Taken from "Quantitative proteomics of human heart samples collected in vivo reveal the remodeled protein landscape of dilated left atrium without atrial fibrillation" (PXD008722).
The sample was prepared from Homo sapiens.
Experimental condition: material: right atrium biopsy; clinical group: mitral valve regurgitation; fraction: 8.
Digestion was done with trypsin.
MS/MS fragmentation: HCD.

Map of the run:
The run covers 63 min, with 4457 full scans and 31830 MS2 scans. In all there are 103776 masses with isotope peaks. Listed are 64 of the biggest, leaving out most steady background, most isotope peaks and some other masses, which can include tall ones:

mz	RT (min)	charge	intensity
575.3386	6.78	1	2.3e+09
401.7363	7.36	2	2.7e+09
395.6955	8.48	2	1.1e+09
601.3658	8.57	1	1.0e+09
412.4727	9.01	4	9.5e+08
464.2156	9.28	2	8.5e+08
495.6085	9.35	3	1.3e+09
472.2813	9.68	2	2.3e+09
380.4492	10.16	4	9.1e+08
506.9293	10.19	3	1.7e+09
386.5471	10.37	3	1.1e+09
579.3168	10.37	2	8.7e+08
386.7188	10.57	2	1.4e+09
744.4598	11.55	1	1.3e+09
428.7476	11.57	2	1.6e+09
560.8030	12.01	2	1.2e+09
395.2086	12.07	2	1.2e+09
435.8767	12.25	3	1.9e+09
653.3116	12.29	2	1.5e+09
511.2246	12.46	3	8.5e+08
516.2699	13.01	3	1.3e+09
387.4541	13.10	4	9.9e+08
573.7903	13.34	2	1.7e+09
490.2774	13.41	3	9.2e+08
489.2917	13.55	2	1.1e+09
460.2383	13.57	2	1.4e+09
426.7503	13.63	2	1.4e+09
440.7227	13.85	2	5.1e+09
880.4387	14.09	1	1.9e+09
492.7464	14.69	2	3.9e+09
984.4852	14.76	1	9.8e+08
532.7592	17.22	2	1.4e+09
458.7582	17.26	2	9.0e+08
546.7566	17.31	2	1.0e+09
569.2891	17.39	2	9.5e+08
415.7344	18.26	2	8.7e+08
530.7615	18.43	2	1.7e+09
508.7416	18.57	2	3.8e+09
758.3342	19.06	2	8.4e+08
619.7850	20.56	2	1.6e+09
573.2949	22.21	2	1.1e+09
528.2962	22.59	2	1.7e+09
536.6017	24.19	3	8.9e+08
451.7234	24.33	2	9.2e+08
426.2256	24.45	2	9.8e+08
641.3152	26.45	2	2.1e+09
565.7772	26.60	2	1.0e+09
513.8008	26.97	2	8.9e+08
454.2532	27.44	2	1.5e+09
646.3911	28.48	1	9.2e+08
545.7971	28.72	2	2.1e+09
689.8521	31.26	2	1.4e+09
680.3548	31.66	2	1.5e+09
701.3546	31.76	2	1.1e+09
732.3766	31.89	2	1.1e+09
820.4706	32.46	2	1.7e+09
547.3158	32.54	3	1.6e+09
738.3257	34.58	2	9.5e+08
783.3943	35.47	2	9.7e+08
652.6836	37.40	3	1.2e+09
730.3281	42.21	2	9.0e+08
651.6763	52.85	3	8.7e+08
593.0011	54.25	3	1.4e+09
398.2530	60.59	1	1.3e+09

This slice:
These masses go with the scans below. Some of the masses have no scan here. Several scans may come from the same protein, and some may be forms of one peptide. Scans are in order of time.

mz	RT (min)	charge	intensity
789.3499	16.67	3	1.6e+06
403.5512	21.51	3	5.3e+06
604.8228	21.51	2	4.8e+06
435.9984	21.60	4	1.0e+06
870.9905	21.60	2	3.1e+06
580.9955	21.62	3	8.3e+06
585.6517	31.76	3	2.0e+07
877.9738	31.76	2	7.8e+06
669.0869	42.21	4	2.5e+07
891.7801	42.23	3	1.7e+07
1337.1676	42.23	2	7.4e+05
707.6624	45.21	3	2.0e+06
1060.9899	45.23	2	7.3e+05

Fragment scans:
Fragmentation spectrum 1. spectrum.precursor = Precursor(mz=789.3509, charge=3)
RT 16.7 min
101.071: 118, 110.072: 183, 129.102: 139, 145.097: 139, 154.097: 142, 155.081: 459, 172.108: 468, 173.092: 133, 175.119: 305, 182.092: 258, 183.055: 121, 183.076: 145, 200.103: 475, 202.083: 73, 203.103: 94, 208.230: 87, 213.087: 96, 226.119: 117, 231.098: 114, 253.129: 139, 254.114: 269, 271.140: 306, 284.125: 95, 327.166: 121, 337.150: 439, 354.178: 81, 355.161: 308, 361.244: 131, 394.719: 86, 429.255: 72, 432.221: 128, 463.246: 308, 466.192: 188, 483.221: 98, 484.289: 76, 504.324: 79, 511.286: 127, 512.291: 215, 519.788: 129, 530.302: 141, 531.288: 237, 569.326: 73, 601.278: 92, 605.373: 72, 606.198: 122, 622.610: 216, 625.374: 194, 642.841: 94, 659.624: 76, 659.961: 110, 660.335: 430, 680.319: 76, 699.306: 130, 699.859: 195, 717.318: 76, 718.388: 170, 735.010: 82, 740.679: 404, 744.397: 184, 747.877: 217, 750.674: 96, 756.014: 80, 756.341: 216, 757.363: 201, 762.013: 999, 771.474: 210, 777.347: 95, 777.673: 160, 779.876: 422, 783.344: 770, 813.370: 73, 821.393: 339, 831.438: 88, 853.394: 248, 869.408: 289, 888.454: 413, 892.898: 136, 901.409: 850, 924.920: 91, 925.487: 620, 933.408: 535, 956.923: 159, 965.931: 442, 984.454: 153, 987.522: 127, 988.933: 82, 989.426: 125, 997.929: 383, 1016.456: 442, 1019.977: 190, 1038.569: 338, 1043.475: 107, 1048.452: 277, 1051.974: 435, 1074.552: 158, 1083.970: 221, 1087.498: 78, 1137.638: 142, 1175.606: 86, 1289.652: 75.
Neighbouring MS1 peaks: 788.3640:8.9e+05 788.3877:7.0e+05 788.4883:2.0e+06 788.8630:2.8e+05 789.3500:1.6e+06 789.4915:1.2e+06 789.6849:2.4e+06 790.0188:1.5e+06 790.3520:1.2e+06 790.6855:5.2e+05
Fragment assignments:
| m/z | ion |
|---|---|
| 175.119 | y1 +R |
| 432.221 | y3 +QE |
| 531.288 | y4 +V |
| 660.335 | y5 +E |
| 394.719 | y6++ +K |
| 925.487 | y7 +H |
| 463.246 | y7++ |
| 1038.569 | y8 +L |
| 519.788 | y8++ |
| 1137.638 | y9 +V |
| 569.326 | y9++ |
| 642.841 | y10++ +M[Oxidation] |
| 699.859 | y11++ +N |
| 779.876 | y12++ +C[Carbamidomethyl] |
| 853.394 | y13++ +M[Oxidation] |
| 933.408 | y14++ +C[Carbamidomethyl] |
| 997.929 | y15++ +E |
| 1048.452 | y16++ +T |
| 699.306 | y16+++ |
| 1083.970 | y17++ +A |
| 200.103 | b2 +QA |
| 271.140 | b3 +A |
| 747.877 | y12-CH4SO++ |
| 821.393 | y13-CH4SO++ |
| 901.409 | y14-CH4SO++ |
| 965.931 | y15-CH4SO++ |
| 988.933 | y15-H2O++ |
| 989.426 | y15-NH3++ |
| 1016.456 | y16-CH4SO++ |
| 1051.974 | y17-CH4SO++ |
| 182.092 | b2-H2O |
| 183.076 | b2-NH3 |
| 253.129 | b3-H2O |
| 254.114 | b3-NH3 |
| 354.178 | b4-H2O |
| 355.161 | b4-NH3 |
| 483.221 | b5-H2O |
| 101.071 | a1 |
| 172.108 | a2 |
| 783.344 | precursor-H2O+++ |
| 145.097 | internal AT-CO |
| 155.081 | internal AT-H2O |
| 173.092 | internal AT |
| 203.103 | internal TE-CO |
| 213.087 | internal TE-H2O |
| 231.098 | internal TE |
| 110.072 | imm(H) |
Shortlist:
1. QAATEC[Carbamidomethyl]M[Oxidation]C[Carbamidomethyl]NM[Oxidation]VLHKEVQER (99%)

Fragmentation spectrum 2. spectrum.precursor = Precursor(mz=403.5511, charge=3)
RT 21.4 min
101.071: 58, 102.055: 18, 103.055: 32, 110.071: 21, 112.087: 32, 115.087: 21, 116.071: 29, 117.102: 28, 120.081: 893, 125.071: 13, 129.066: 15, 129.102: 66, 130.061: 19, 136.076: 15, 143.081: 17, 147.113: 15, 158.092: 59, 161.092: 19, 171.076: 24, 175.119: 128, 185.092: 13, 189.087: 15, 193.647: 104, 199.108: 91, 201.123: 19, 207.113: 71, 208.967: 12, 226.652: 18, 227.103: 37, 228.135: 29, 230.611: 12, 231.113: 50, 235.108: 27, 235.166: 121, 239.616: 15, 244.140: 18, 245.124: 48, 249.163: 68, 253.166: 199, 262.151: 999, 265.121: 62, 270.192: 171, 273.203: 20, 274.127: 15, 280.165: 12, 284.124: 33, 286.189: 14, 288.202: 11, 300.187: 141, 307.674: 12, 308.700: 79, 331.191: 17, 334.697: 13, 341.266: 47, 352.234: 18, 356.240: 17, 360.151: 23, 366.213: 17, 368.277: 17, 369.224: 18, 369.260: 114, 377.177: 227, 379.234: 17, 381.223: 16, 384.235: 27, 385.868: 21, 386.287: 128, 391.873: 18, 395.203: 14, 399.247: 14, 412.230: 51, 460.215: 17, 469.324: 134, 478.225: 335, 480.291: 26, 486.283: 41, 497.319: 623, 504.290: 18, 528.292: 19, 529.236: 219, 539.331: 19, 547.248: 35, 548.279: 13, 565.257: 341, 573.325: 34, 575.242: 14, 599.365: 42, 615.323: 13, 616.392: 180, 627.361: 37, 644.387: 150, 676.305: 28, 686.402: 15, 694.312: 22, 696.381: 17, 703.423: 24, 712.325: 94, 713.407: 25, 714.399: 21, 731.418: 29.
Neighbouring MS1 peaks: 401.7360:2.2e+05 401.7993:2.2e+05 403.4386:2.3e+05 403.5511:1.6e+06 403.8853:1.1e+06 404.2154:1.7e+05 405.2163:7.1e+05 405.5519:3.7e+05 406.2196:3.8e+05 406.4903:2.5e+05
Fragment assignments:
| m/z | ion |
|---|---|
| 175.119 | y1 +R |
| 262.151 | y2 +S |
| 377.177 | y3 +D |
| 478.225 | y4 +T |
| 239.616 | y4++ |
| 565.257 | y5 +S |
| 712.325 | y6 +F |
| 548.279 | y9++ +RVQ |
| 270.192 | b2 +LR |
| 369.260 | b3 +V |
| 497.319 | b4 +Q |
| 249.163 | b4++ |
| 644.387 | b5 +F |
| 731.418 | b6 +S |
| 366.213 | b6++ |
| 158.092 | y1-NH3 |
| 244.140 | y2-H2O |
| 245.124 | y2-NH3 |
| 360.151 | y3-NH3 |
| 460.215 | y4-H2O |
| 230.611 | y4-H2O++ |
| 547.248 | y5-H2O |
| 274.127 | y5-H2O++ |
| 694.312 | y6-H2O |
| 253.166 | b2-NH3 |
| 352.234 | b3-NH3 |
| 480.291 | b4-NH3 |
| 627.361 | b5-NH3 |
| 713.407 | b6-H2O |
| 714.399 | b6-NH3 |
| 341.266 | a3 |
| 469.324 | a4 |
| 616.392 | a5 |
| 703.423 | a6 |
| 161.092 | internal ST-CO |
| 171.076 | internal ST-H2O |
| 189.087 | internal ST |
| 207.113 | internal FS-CO |
| 228.135 | internal VQ |
| 235.108 | internal FS |
| 384.235 | internal RVQ |
| 101.071 | imm(Q) |
| 112.087 | imm(R-NH3) |
| 120.081 | imm(F) |
Shortlist:
1. LRVQFSTDSR (99%)

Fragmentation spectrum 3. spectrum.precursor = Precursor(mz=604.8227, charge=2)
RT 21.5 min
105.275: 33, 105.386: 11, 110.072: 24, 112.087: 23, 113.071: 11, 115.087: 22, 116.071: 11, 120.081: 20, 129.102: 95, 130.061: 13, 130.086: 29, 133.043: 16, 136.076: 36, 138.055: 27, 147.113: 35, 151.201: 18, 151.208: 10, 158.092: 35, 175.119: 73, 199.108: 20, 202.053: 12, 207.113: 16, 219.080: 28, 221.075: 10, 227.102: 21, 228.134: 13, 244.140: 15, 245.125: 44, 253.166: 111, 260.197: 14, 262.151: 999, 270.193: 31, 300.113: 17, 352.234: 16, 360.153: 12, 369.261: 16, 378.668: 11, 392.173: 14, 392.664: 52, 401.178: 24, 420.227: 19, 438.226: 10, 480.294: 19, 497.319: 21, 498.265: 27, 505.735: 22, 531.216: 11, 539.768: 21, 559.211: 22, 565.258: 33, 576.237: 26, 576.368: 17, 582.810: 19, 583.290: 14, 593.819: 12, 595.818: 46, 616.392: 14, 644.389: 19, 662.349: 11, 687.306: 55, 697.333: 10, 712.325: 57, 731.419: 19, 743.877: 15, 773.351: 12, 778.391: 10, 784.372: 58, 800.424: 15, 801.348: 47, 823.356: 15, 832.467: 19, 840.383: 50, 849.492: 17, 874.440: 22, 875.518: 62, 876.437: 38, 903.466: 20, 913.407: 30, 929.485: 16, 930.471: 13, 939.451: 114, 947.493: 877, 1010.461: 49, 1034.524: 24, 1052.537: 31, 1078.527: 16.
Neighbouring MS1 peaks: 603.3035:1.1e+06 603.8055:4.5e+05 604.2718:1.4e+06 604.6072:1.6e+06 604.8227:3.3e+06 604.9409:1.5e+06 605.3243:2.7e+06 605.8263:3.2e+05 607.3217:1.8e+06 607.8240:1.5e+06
The same neutral mass as scan 2, in a different charge state and at about the same time. Shared peaks include that scan's b3, b4, b5, b6, y1, y2, y5 and y6.
Fragment assignments:
| m/z | ion |
|---|---|
| 175.119 | y1 +R |
| 262.151 | y2 +S |
| 565.258 | y5 +STD |
| 712.325 | y6 +F |
| 840.383 | y7 +Q |
| 939.451 | y8 +V |
| 270.193 | b2 +LR |
| 369.261 | b3 +V |
| 497.319 | b4 +Q |
| 644.389 | b5 +F |
| 731.419 | b6 +S |
| 832.467 | b7 +T |
| 947.493 | b8 +D |
| 1034.524 | b9 +S |
| 158.092 | y1-NH3 |
| 244.140 | y2-H2O |
| 245.125 | y2-NH3 |
| 360.153 | y3-NH3 |
| 823.356 | y7-NH3 |
| 1078.527 | y9-NH3 |
| 539.768 | y9-NH3++ |
| 253.166 | b2-NH3 |
| 352.234 | b3-NH3 |
| 480.294 | b4-NH3 |
| 929.485 | b8-H2O |
| 930.471 | b8-NH3 |
| 616.392 | a5 |
| 595.818 | precursor-H2O++ |
| 228.134 | internal VQ |
| 112.087 | imm(R-NH3) |
| 120.081 | imm(F) |
Shortlist:
1. LRVQFSTDSR (99%)

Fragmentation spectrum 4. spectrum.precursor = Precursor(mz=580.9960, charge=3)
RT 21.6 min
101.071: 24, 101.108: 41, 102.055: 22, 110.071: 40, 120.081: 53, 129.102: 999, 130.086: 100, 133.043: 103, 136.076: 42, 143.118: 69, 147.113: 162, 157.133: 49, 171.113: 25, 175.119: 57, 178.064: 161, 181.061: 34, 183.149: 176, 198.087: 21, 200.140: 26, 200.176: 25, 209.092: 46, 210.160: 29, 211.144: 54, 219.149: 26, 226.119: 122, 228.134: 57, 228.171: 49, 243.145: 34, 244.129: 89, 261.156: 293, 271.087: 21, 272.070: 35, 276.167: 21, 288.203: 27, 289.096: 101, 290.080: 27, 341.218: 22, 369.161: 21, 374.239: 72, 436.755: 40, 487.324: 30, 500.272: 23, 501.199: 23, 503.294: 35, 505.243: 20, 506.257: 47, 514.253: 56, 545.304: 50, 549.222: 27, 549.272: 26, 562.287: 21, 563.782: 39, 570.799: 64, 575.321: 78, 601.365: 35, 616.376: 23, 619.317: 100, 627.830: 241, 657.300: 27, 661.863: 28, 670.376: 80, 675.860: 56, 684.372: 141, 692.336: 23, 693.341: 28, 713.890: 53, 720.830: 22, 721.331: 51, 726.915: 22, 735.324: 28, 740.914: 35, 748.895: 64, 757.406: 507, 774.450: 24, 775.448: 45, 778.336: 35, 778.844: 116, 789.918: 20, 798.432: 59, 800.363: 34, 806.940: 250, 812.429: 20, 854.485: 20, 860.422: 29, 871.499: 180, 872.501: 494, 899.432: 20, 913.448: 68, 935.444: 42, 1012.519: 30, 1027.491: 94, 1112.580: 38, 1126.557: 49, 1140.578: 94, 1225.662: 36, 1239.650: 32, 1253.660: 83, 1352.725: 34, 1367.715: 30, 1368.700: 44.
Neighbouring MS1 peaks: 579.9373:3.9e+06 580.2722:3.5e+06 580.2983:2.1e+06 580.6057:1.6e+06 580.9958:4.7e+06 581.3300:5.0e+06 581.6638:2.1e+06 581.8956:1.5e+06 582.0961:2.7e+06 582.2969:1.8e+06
Fragment assignments:
| m/z | ion |
|---|---|
| 147.113 | y1 +K |
| 261.156 | y2 +N |
| 374.239 | y3 +L |
| 487.324 | y4 +L |
| 601.365 | y5 +N |
| 713.890 | y13++ |
| 757.406 | y14++ +S |
| 806.940 | y15++ +V |
| 228.171 | b2 +KV |
| 627.830 | b12++ |
| 684.372 | b13++ +L |
| 740.914 | b14++ +L |
| 129.102 | y1-H2O |
| 130.086 | y1-NH3 |
| 243.145 | y2-H2O |
| 244.129 | y2-NH3 |
| 1352.725 | y12-NH3 |
| 748.895 | y14-NH3++ |
| 798.432 | y15-NH3++ |
| 210.160 | b2-H2O |
| 211.144 | b2-NH3 |
| 619.317 | b12-NH3++ |
| 675.860 | b13-NH3++ |
| 101.108 | a1 |
| 200.176 | a2 |
| 575.321 | precursor-NH3+++ |
| 341.218 | internal LNL |
| 101.071 | imm(Q) |
Shortlist:
1. KVSGQGRDQALNLLNK (99%)

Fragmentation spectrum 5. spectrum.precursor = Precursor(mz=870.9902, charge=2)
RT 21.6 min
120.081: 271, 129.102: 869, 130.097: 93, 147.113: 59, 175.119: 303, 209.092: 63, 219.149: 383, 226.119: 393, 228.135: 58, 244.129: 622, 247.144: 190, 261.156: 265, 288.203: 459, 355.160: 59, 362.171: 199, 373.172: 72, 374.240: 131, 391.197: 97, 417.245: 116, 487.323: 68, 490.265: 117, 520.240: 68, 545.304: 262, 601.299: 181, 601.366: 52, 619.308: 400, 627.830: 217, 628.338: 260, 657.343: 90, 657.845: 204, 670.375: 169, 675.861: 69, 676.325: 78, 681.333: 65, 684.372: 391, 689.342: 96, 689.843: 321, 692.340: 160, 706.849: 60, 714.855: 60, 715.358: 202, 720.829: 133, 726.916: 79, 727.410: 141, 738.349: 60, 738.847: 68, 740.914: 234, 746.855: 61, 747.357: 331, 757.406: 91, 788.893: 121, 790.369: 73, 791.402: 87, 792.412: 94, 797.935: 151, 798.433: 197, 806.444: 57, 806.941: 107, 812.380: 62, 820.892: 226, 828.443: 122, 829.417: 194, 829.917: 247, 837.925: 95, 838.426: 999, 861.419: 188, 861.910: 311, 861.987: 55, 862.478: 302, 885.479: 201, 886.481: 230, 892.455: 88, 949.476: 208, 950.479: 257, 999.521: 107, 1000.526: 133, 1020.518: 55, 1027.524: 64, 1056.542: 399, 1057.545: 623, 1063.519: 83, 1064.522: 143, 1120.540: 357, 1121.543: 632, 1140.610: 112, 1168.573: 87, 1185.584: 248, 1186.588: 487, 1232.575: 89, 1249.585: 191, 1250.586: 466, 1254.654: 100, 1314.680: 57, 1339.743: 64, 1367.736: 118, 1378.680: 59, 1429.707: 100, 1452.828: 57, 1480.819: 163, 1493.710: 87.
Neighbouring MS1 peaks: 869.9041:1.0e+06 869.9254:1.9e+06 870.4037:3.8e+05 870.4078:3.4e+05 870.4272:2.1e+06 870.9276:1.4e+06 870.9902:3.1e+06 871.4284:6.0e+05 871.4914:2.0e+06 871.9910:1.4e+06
Same neutral mass as scan 4, in a different charge state and at about the same time. The peaks in common include that scan's b14++, y1, y2, y3, y4, y5, y14++ and y15++.
Fragment assignments:
| m/z | ion |
|---|---|
| 147.113 | y1 +K |
| 261.156 | y2 +N |
| 374.240 | y3 +L |
| 487.323 | y4 +L |
| 601.366 | y5 +N |
| 757.406 | y14++ |
| 806.941 | y15++ +V |
| 1027.524 | b10 |
| 1140.610 | b11 +L |
| 1254.654 | b12 +N |
| 627.830 | b12++ |
| 1367.736 | b13 +L |
| 684.372 | b13++ |
| 1480.819 | b14 +L |
| 740.914 | b14++ |
| 797.935 | b15++ +N |
| 129.102 | y1-H2O |
| 244.129 | y2-NH3 |
| 798.433 | y15-NH3++ |
| 675.861 | b13-NH3++ |
| 1339.743 | a13 |
| 1452.828 | a14 |
| 861.987 | precursor-H2O++ |
| 862.478 | precursor-NH3++ |
| 628.338 | b12++ iso1 |
Shortlist:
1. KVSGQGRDQALNLLNK (99%)

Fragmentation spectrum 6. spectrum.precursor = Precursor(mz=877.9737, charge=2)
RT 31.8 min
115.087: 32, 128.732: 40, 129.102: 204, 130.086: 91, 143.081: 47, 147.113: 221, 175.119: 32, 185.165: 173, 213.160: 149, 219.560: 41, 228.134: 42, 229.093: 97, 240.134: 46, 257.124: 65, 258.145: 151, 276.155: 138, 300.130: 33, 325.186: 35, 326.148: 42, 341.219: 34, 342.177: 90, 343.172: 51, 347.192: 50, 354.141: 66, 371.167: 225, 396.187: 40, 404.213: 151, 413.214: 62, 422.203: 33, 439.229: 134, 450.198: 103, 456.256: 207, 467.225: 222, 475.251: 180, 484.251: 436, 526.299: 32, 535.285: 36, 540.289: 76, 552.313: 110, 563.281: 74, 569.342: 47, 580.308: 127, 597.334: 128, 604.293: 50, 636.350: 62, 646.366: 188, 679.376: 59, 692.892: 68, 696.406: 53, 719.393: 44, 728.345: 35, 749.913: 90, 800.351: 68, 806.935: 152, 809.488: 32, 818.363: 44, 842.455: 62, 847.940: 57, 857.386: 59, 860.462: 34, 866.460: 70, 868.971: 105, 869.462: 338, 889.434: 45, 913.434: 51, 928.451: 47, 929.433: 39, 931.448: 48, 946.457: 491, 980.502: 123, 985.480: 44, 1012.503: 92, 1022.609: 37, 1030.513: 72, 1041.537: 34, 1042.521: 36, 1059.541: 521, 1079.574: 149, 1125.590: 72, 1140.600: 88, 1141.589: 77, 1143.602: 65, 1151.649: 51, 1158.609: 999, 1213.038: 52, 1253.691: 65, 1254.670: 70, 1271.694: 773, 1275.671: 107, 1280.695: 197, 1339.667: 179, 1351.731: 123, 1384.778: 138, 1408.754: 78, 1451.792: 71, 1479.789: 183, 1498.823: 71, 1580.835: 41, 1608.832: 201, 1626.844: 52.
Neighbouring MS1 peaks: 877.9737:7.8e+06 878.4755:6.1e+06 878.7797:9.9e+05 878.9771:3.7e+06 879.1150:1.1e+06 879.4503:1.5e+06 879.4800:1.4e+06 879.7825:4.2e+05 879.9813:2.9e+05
Fragment assignments:
| m/z | ion |
|---|---|
| 147.113 | y1 +K |
| 276.155 | y2 +E |
| 347.192 | y3 +A |
| 404.213 | y4 +G |
| 475.251 | y5 +A |
| 604.293 | y6 +E |
| 889.434 | y8 +RE |
| 946.457 | y9 +G |
| 1059.541 | y10 +L |
| 1158.609 | y11 +V |
| 1271.694 | y12 +I |
| 636.350 | y12++ |
| 1384.778 | y13 +L |
| 692.892 | y13++ |
| 1498.823 | y14 +N |
| 749.913 | y14++ |
| 806.935 | y15++ +N |
| 842.455 | y16++ +A |
| 143.081 | b2 +AA |
| 257.124 | b3 +N |
| 371.167 | b4 +N |
| 484.251 | b5 +L |
| 597.334 | b6 +I |
| 696.406 | b7 +V |
| 809.488 | b8 +L |
| 1022.609 | b10 +GR |
| 1151.649 | b11 +E |
| 1280.695 | b12 +E |
| 1351.731 | b13 +A |
| 1408.754 | b14 +G |
| 1479.789 | b15 +A |
| 1608.832 | b16 +E |
| 129.102 | y1-H2O |
| 130.086 | y1-NH3 |
| 258.145 | y2-H2O |
| 928.451 | y9-H2O |
| 929.433 | y9-NH3 |
| 1041.537 | y10-H2O |
| 1042.521 | y10-NH3 |
| 1140.600 | y11-H2O |
| 1141.589 | y11-NH3 |
| 1253.691 | y12-H2O |
| 1254.670 | y12-NH3 |
| 354.141 | b4-NH3 |
| 467.225 | b5-NH3 |
| 580.308 | b6-NH3 |
| 679.376 | b7-NH3 |
| 115.087 | a2 |
| 343.172 | a4 |
| 456.256 | a5 |
| 569.342 | a6 |
| 1451.792 | a15 |
| 1580.835 | a16 |
| 868.971 | precursor-H2O++ |
| 869.462 | precursor-NH3++ |
| 185.165 | internal IV-CO |
| 213.160 | internal IV |
| 228.134 | internal NL |
| 229.093 | internal NN |
| 300.130 | internal ANN |
| 341.219 | internal NLI |
| 342.177 | internal NNL |
| 413.214 | internal ANNL |
Shortlist:
1. AANNLIVLGREEAGAEK (99%)

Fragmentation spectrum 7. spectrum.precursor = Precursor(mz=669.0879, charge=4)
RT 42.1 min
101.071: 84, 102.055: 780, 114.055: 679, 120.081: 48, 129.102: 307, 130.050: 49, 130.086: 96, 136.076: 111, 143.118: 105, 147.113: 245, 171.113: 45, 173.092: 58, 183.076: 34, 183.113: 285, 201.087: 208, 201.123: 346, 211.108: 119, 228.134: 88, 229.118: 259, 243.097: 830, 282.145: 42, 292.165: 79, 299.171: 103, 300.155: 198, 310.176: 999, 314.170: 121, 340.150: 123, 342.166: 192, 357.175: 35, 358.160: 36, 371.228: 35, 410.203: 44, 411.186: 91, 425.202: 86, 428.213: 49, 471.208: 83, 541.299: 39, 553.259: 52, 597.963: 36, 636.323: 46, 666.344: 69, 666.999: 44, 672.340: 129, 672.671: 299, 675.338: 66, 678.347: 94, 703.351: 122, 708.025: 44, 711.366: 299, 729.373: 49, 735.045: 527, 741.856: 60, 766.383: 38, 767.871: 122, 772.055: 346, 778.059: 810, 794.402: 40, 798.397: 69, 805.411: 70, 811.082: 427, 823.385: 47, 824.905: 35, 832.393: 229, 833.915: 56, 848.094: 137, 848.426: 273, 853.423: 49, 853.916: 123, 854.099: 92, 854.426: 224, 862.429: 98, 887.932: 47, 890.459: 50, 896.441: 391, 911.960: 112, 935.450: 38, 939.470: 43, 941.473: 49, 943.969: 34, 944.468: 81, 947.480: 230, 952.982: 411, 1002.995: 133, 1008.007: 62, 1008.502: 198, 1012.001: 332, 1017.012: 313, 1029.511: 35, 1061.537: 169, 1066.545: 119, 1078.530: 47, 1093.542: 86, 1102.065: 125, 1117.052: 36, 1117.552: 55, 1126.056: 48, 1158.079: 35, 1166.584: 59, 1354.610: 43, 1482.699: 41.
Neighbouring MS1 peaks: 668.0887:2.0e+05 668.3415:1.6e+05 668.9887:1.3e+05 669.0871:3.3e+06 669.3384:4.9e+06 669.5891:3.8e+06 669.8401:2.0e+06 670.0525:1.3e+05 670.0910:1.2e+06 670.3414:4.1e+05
Fragment assignments:
| m/z | ion |
|---|---|
| 147.113 | y1 +K |
| 310.176 | y2 +Y |
| 425.202 | y3 +D |
| 553.259 | y4 +Q |
| 666.344 | y5 +L |
| 794.402 | y6 +Q |
| 941.473 | y7 +F |
| 1078.530 | y8 +H |
| 703.351 | y11++ +GNR |
| 767.871 | y12++ +E |
| 832.393 | y13++ +E |
| 896.441 | y14++ +K |
| 597.963 | y14+++ |
| 952.982 | y15++ +L |
| 1017.012 | y16++ +Q |
| 678.347 | y16+++ |
| 1066.545 | y17++ +V |
| 711.366 | y17+++ |
| 1102.065 | y18++ +A |
| 735.045 | y18+++ |
| 1166.584 | y19++ +E |
| 778.059 | y19+++ |
| 811.082 | y20+++ +V |
| 854.099 | y21+++ +E |
| 114.055 | b1 +[Acetyl]-A |
| 243.097 | b2 +E |
| 342.166 | b3 +V |
| 471.208 | b4 +E |
| 798.397 | b14++ |
| 129.102 | y1-H2O |
| 130.086 | y1-NH3 |
| 292.165 | y2-H2O |
| 823.385 | y13-H2O++ |
| 887.932 | y14-NH3++ |
| 943.969 | y15-H2O++ |
| 944.468 | y15-NH3++ |
| 1008.007 | y16-H2O++ |
| 1008.502 | y16-NH3++ |
| 1093.542 | y18-NH3++ |
| 1158.079 | y19-NH3++ |
| 314.170 | a3 |
| 143.118 | internal AV-CO |
| 171.113 | internal AV |
| 173.092 | internal EA-CO |
| 183.076 | internal EA-H2O |
| 201.087 | internal EA |
| 201.123 | internal EV-CO |
| 211.108 | internal EV-H2O |
| 228.134 | internal VQ |
| 229.118 | internal EV |
| 282.145 | internal VEA-H2O |
| 299.171 | internal AVQ |
| 300.155 | internal VEA |
| 340.150 | internal EVE-H2O |
| 357.175 | internal LQD |
| 358.160 | internal EVE |
| 371.228 | internal LKE |
| 428.213 | internal EAVQ |
| 101.071 | imm(Q) |
| 102.055 | imm(E) |
| 120.081 | imm(F) |
| 136.076 | imm(Y) |
| 854.426 | y21+++ iso1 |
Shortlist:
1. [Acetyl]-AEVEAVQLKEEGNRHFQLQDYK (99%)

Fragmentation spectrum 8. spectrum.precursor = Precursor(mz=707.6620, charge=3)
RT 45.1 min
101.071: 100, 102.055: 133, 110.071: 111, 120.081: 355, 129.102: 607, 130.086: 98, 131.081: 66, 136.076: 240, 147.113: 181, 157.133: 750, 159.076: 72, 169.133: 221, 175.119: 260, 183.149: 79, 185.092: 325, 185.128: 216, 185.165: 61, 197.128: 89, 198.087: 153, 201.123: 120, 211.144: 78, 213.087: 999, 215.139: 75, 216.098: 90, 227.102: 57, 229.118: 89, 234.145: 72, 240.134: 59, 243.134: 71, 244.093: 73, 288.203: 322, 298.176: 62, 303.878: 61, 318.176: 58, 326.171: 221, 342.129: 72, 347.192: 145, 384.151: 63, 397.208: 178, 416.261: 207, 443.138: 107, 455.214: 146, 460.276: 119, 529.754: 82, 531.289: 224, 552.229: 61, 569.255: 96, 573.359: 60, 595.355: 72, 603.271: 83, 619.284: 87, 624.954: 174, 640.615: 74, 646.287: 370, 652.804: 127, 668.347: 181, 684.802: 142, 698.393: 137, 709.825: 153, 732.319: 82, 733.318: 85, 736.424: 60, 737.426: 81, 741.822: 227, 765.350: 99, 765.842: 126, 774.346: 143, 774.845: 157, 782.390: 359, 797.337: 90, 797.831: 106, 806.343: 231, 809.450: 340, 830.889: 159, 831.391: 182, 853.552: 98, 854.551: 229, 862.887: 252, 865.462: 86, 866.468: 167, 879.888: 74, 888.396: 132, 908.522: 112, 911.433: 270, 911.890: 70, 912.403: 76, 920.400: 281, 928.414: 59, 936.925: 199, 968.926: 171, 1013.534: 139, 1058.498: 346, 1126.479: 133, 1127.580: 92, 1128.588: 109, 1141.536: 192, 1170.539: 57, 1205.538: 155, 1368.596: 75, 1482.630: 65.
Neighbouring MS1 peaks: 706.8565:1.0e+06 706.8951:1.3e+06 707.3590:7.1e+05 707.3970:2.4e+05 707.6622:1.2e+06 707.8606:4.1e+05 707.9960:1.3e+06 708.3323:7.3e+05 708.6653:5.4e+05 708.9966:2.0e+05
Fragment assignments:
| m/z | ion |
|---|---|
| 175.119 | y1 +R |
| 288.203 | y2 +L |
| 416.261 | y3 +Q |
| 531.289 | y4 +D |
| 668.347 | y5 +H |
| 782.390 | y6 +N |
| 911.433 | y7 +E |
| 1058.498 | y8 +F |
| 529.754 | y8++ |
| 1205.538 | y9 +M[Oxidation] |
| 603.271 | y9++ |
| 1368.596 | y10 +Y |
| 684.802 | y10++ |
| 1482.630 | y11 +N |
| 741.822 | y11++ |
| 806.343 | y12++ +E |
| 862.887 | y13++ +I |
| 920.400 | y14++ +D |
| 968.926 | y15++ +P |
| 646.287 | y15+++ |
| 185.128 | b2 +AL |
| 397.208 | b4 +PD |
| 1141.536 | y9-CH4SO |
| 652.804 | y10-CH4SO++ |
| 709.825 | y11-CH4SO++ |
| 733.318 | y11-NH3++ |
| 774.346 | y12-CH4SO++ |
| 797.337 | y12-H2O++ |
| 797.831 | y12-NH3++ |
| 830.889 | y13-CH4SO++ |
| 888.396 | y14-CH4SO++ |
| 911.890 | y14-NH3++ |
| 936.925 | y15-CH4SO++ |
| 157.133 | a2 |
| 326.171 | internal LPD |
| 455.214 | internal PDIE |
| 569.255 | internal PDIEN |
| 732.319 | internal PDIENY |
| 101.071 | imm(Q) |
| 102.055 | imm(E) |
| 110.071 | imm(H) |
| 120.081 | imm(F) |
| 136.076 | imm(Y) |
| 774.845 | y12-CH4SO++ iso1 |
| 831.391 | y13-CH4SO++ iso1 |
Shortlist:
1. ALPDIENYM[Oxidation]FENHDQLR (99%)

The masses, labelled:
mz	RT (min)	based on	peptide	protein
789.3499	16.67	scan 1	QAATEC[Carbamidomethyl]M[Oxidation]C[Carbamidomethyl]NM[Oxidation]VLHKEVQER	UNC45B
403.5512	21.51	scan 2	LRVQFSTDSR	UNC45B
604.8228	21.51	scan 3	LRVQFSTDSR	UNC45B
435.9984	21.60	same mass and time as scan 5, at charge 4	KVSGQGRDQALNLLNK	UNC45B
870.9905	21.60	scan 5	KVSGQGRDQALNLLNK	UNC45B
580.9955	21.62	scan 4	KVSGQGRDQALNLLNK	UNC45B
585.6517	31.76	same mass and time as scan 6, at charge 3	AANNLIVLGREEAGAEK	UNC45B
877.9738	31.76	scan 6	AANNLIVLGREEAGAEK	UNC45B
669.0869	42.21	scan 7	[Acetyl]-AEVEAVQLKEEGNRHFQLQDYK	UNC45B
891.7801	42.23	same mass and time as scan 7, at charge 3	[Acetyl]-AEVEAVQLKEEGNRHFQLQDYK	UNC45B
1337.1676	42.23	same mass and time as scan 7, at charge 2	[Acetyl]-AEVEAVQLKEEGNRHFQLQDYK	UNC45B
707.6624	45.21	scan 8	ALPDIENYM[Oxidation]FENHDQLR	UNC45B
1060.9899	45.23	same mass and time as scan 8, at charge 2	ALPDIENYM[Oxidation]FENHDQLR	UNC45B

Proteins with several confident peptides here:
- Scans 1, 2, 3, 4, 5, 6, 7 and 8: 6 peptides of Protein unc-45 homolog B (UNC45B, Q8IWX7). These scans cover residues 2-23, 128-137, 158-174, 290-305 and 762-797 of its 931 residues.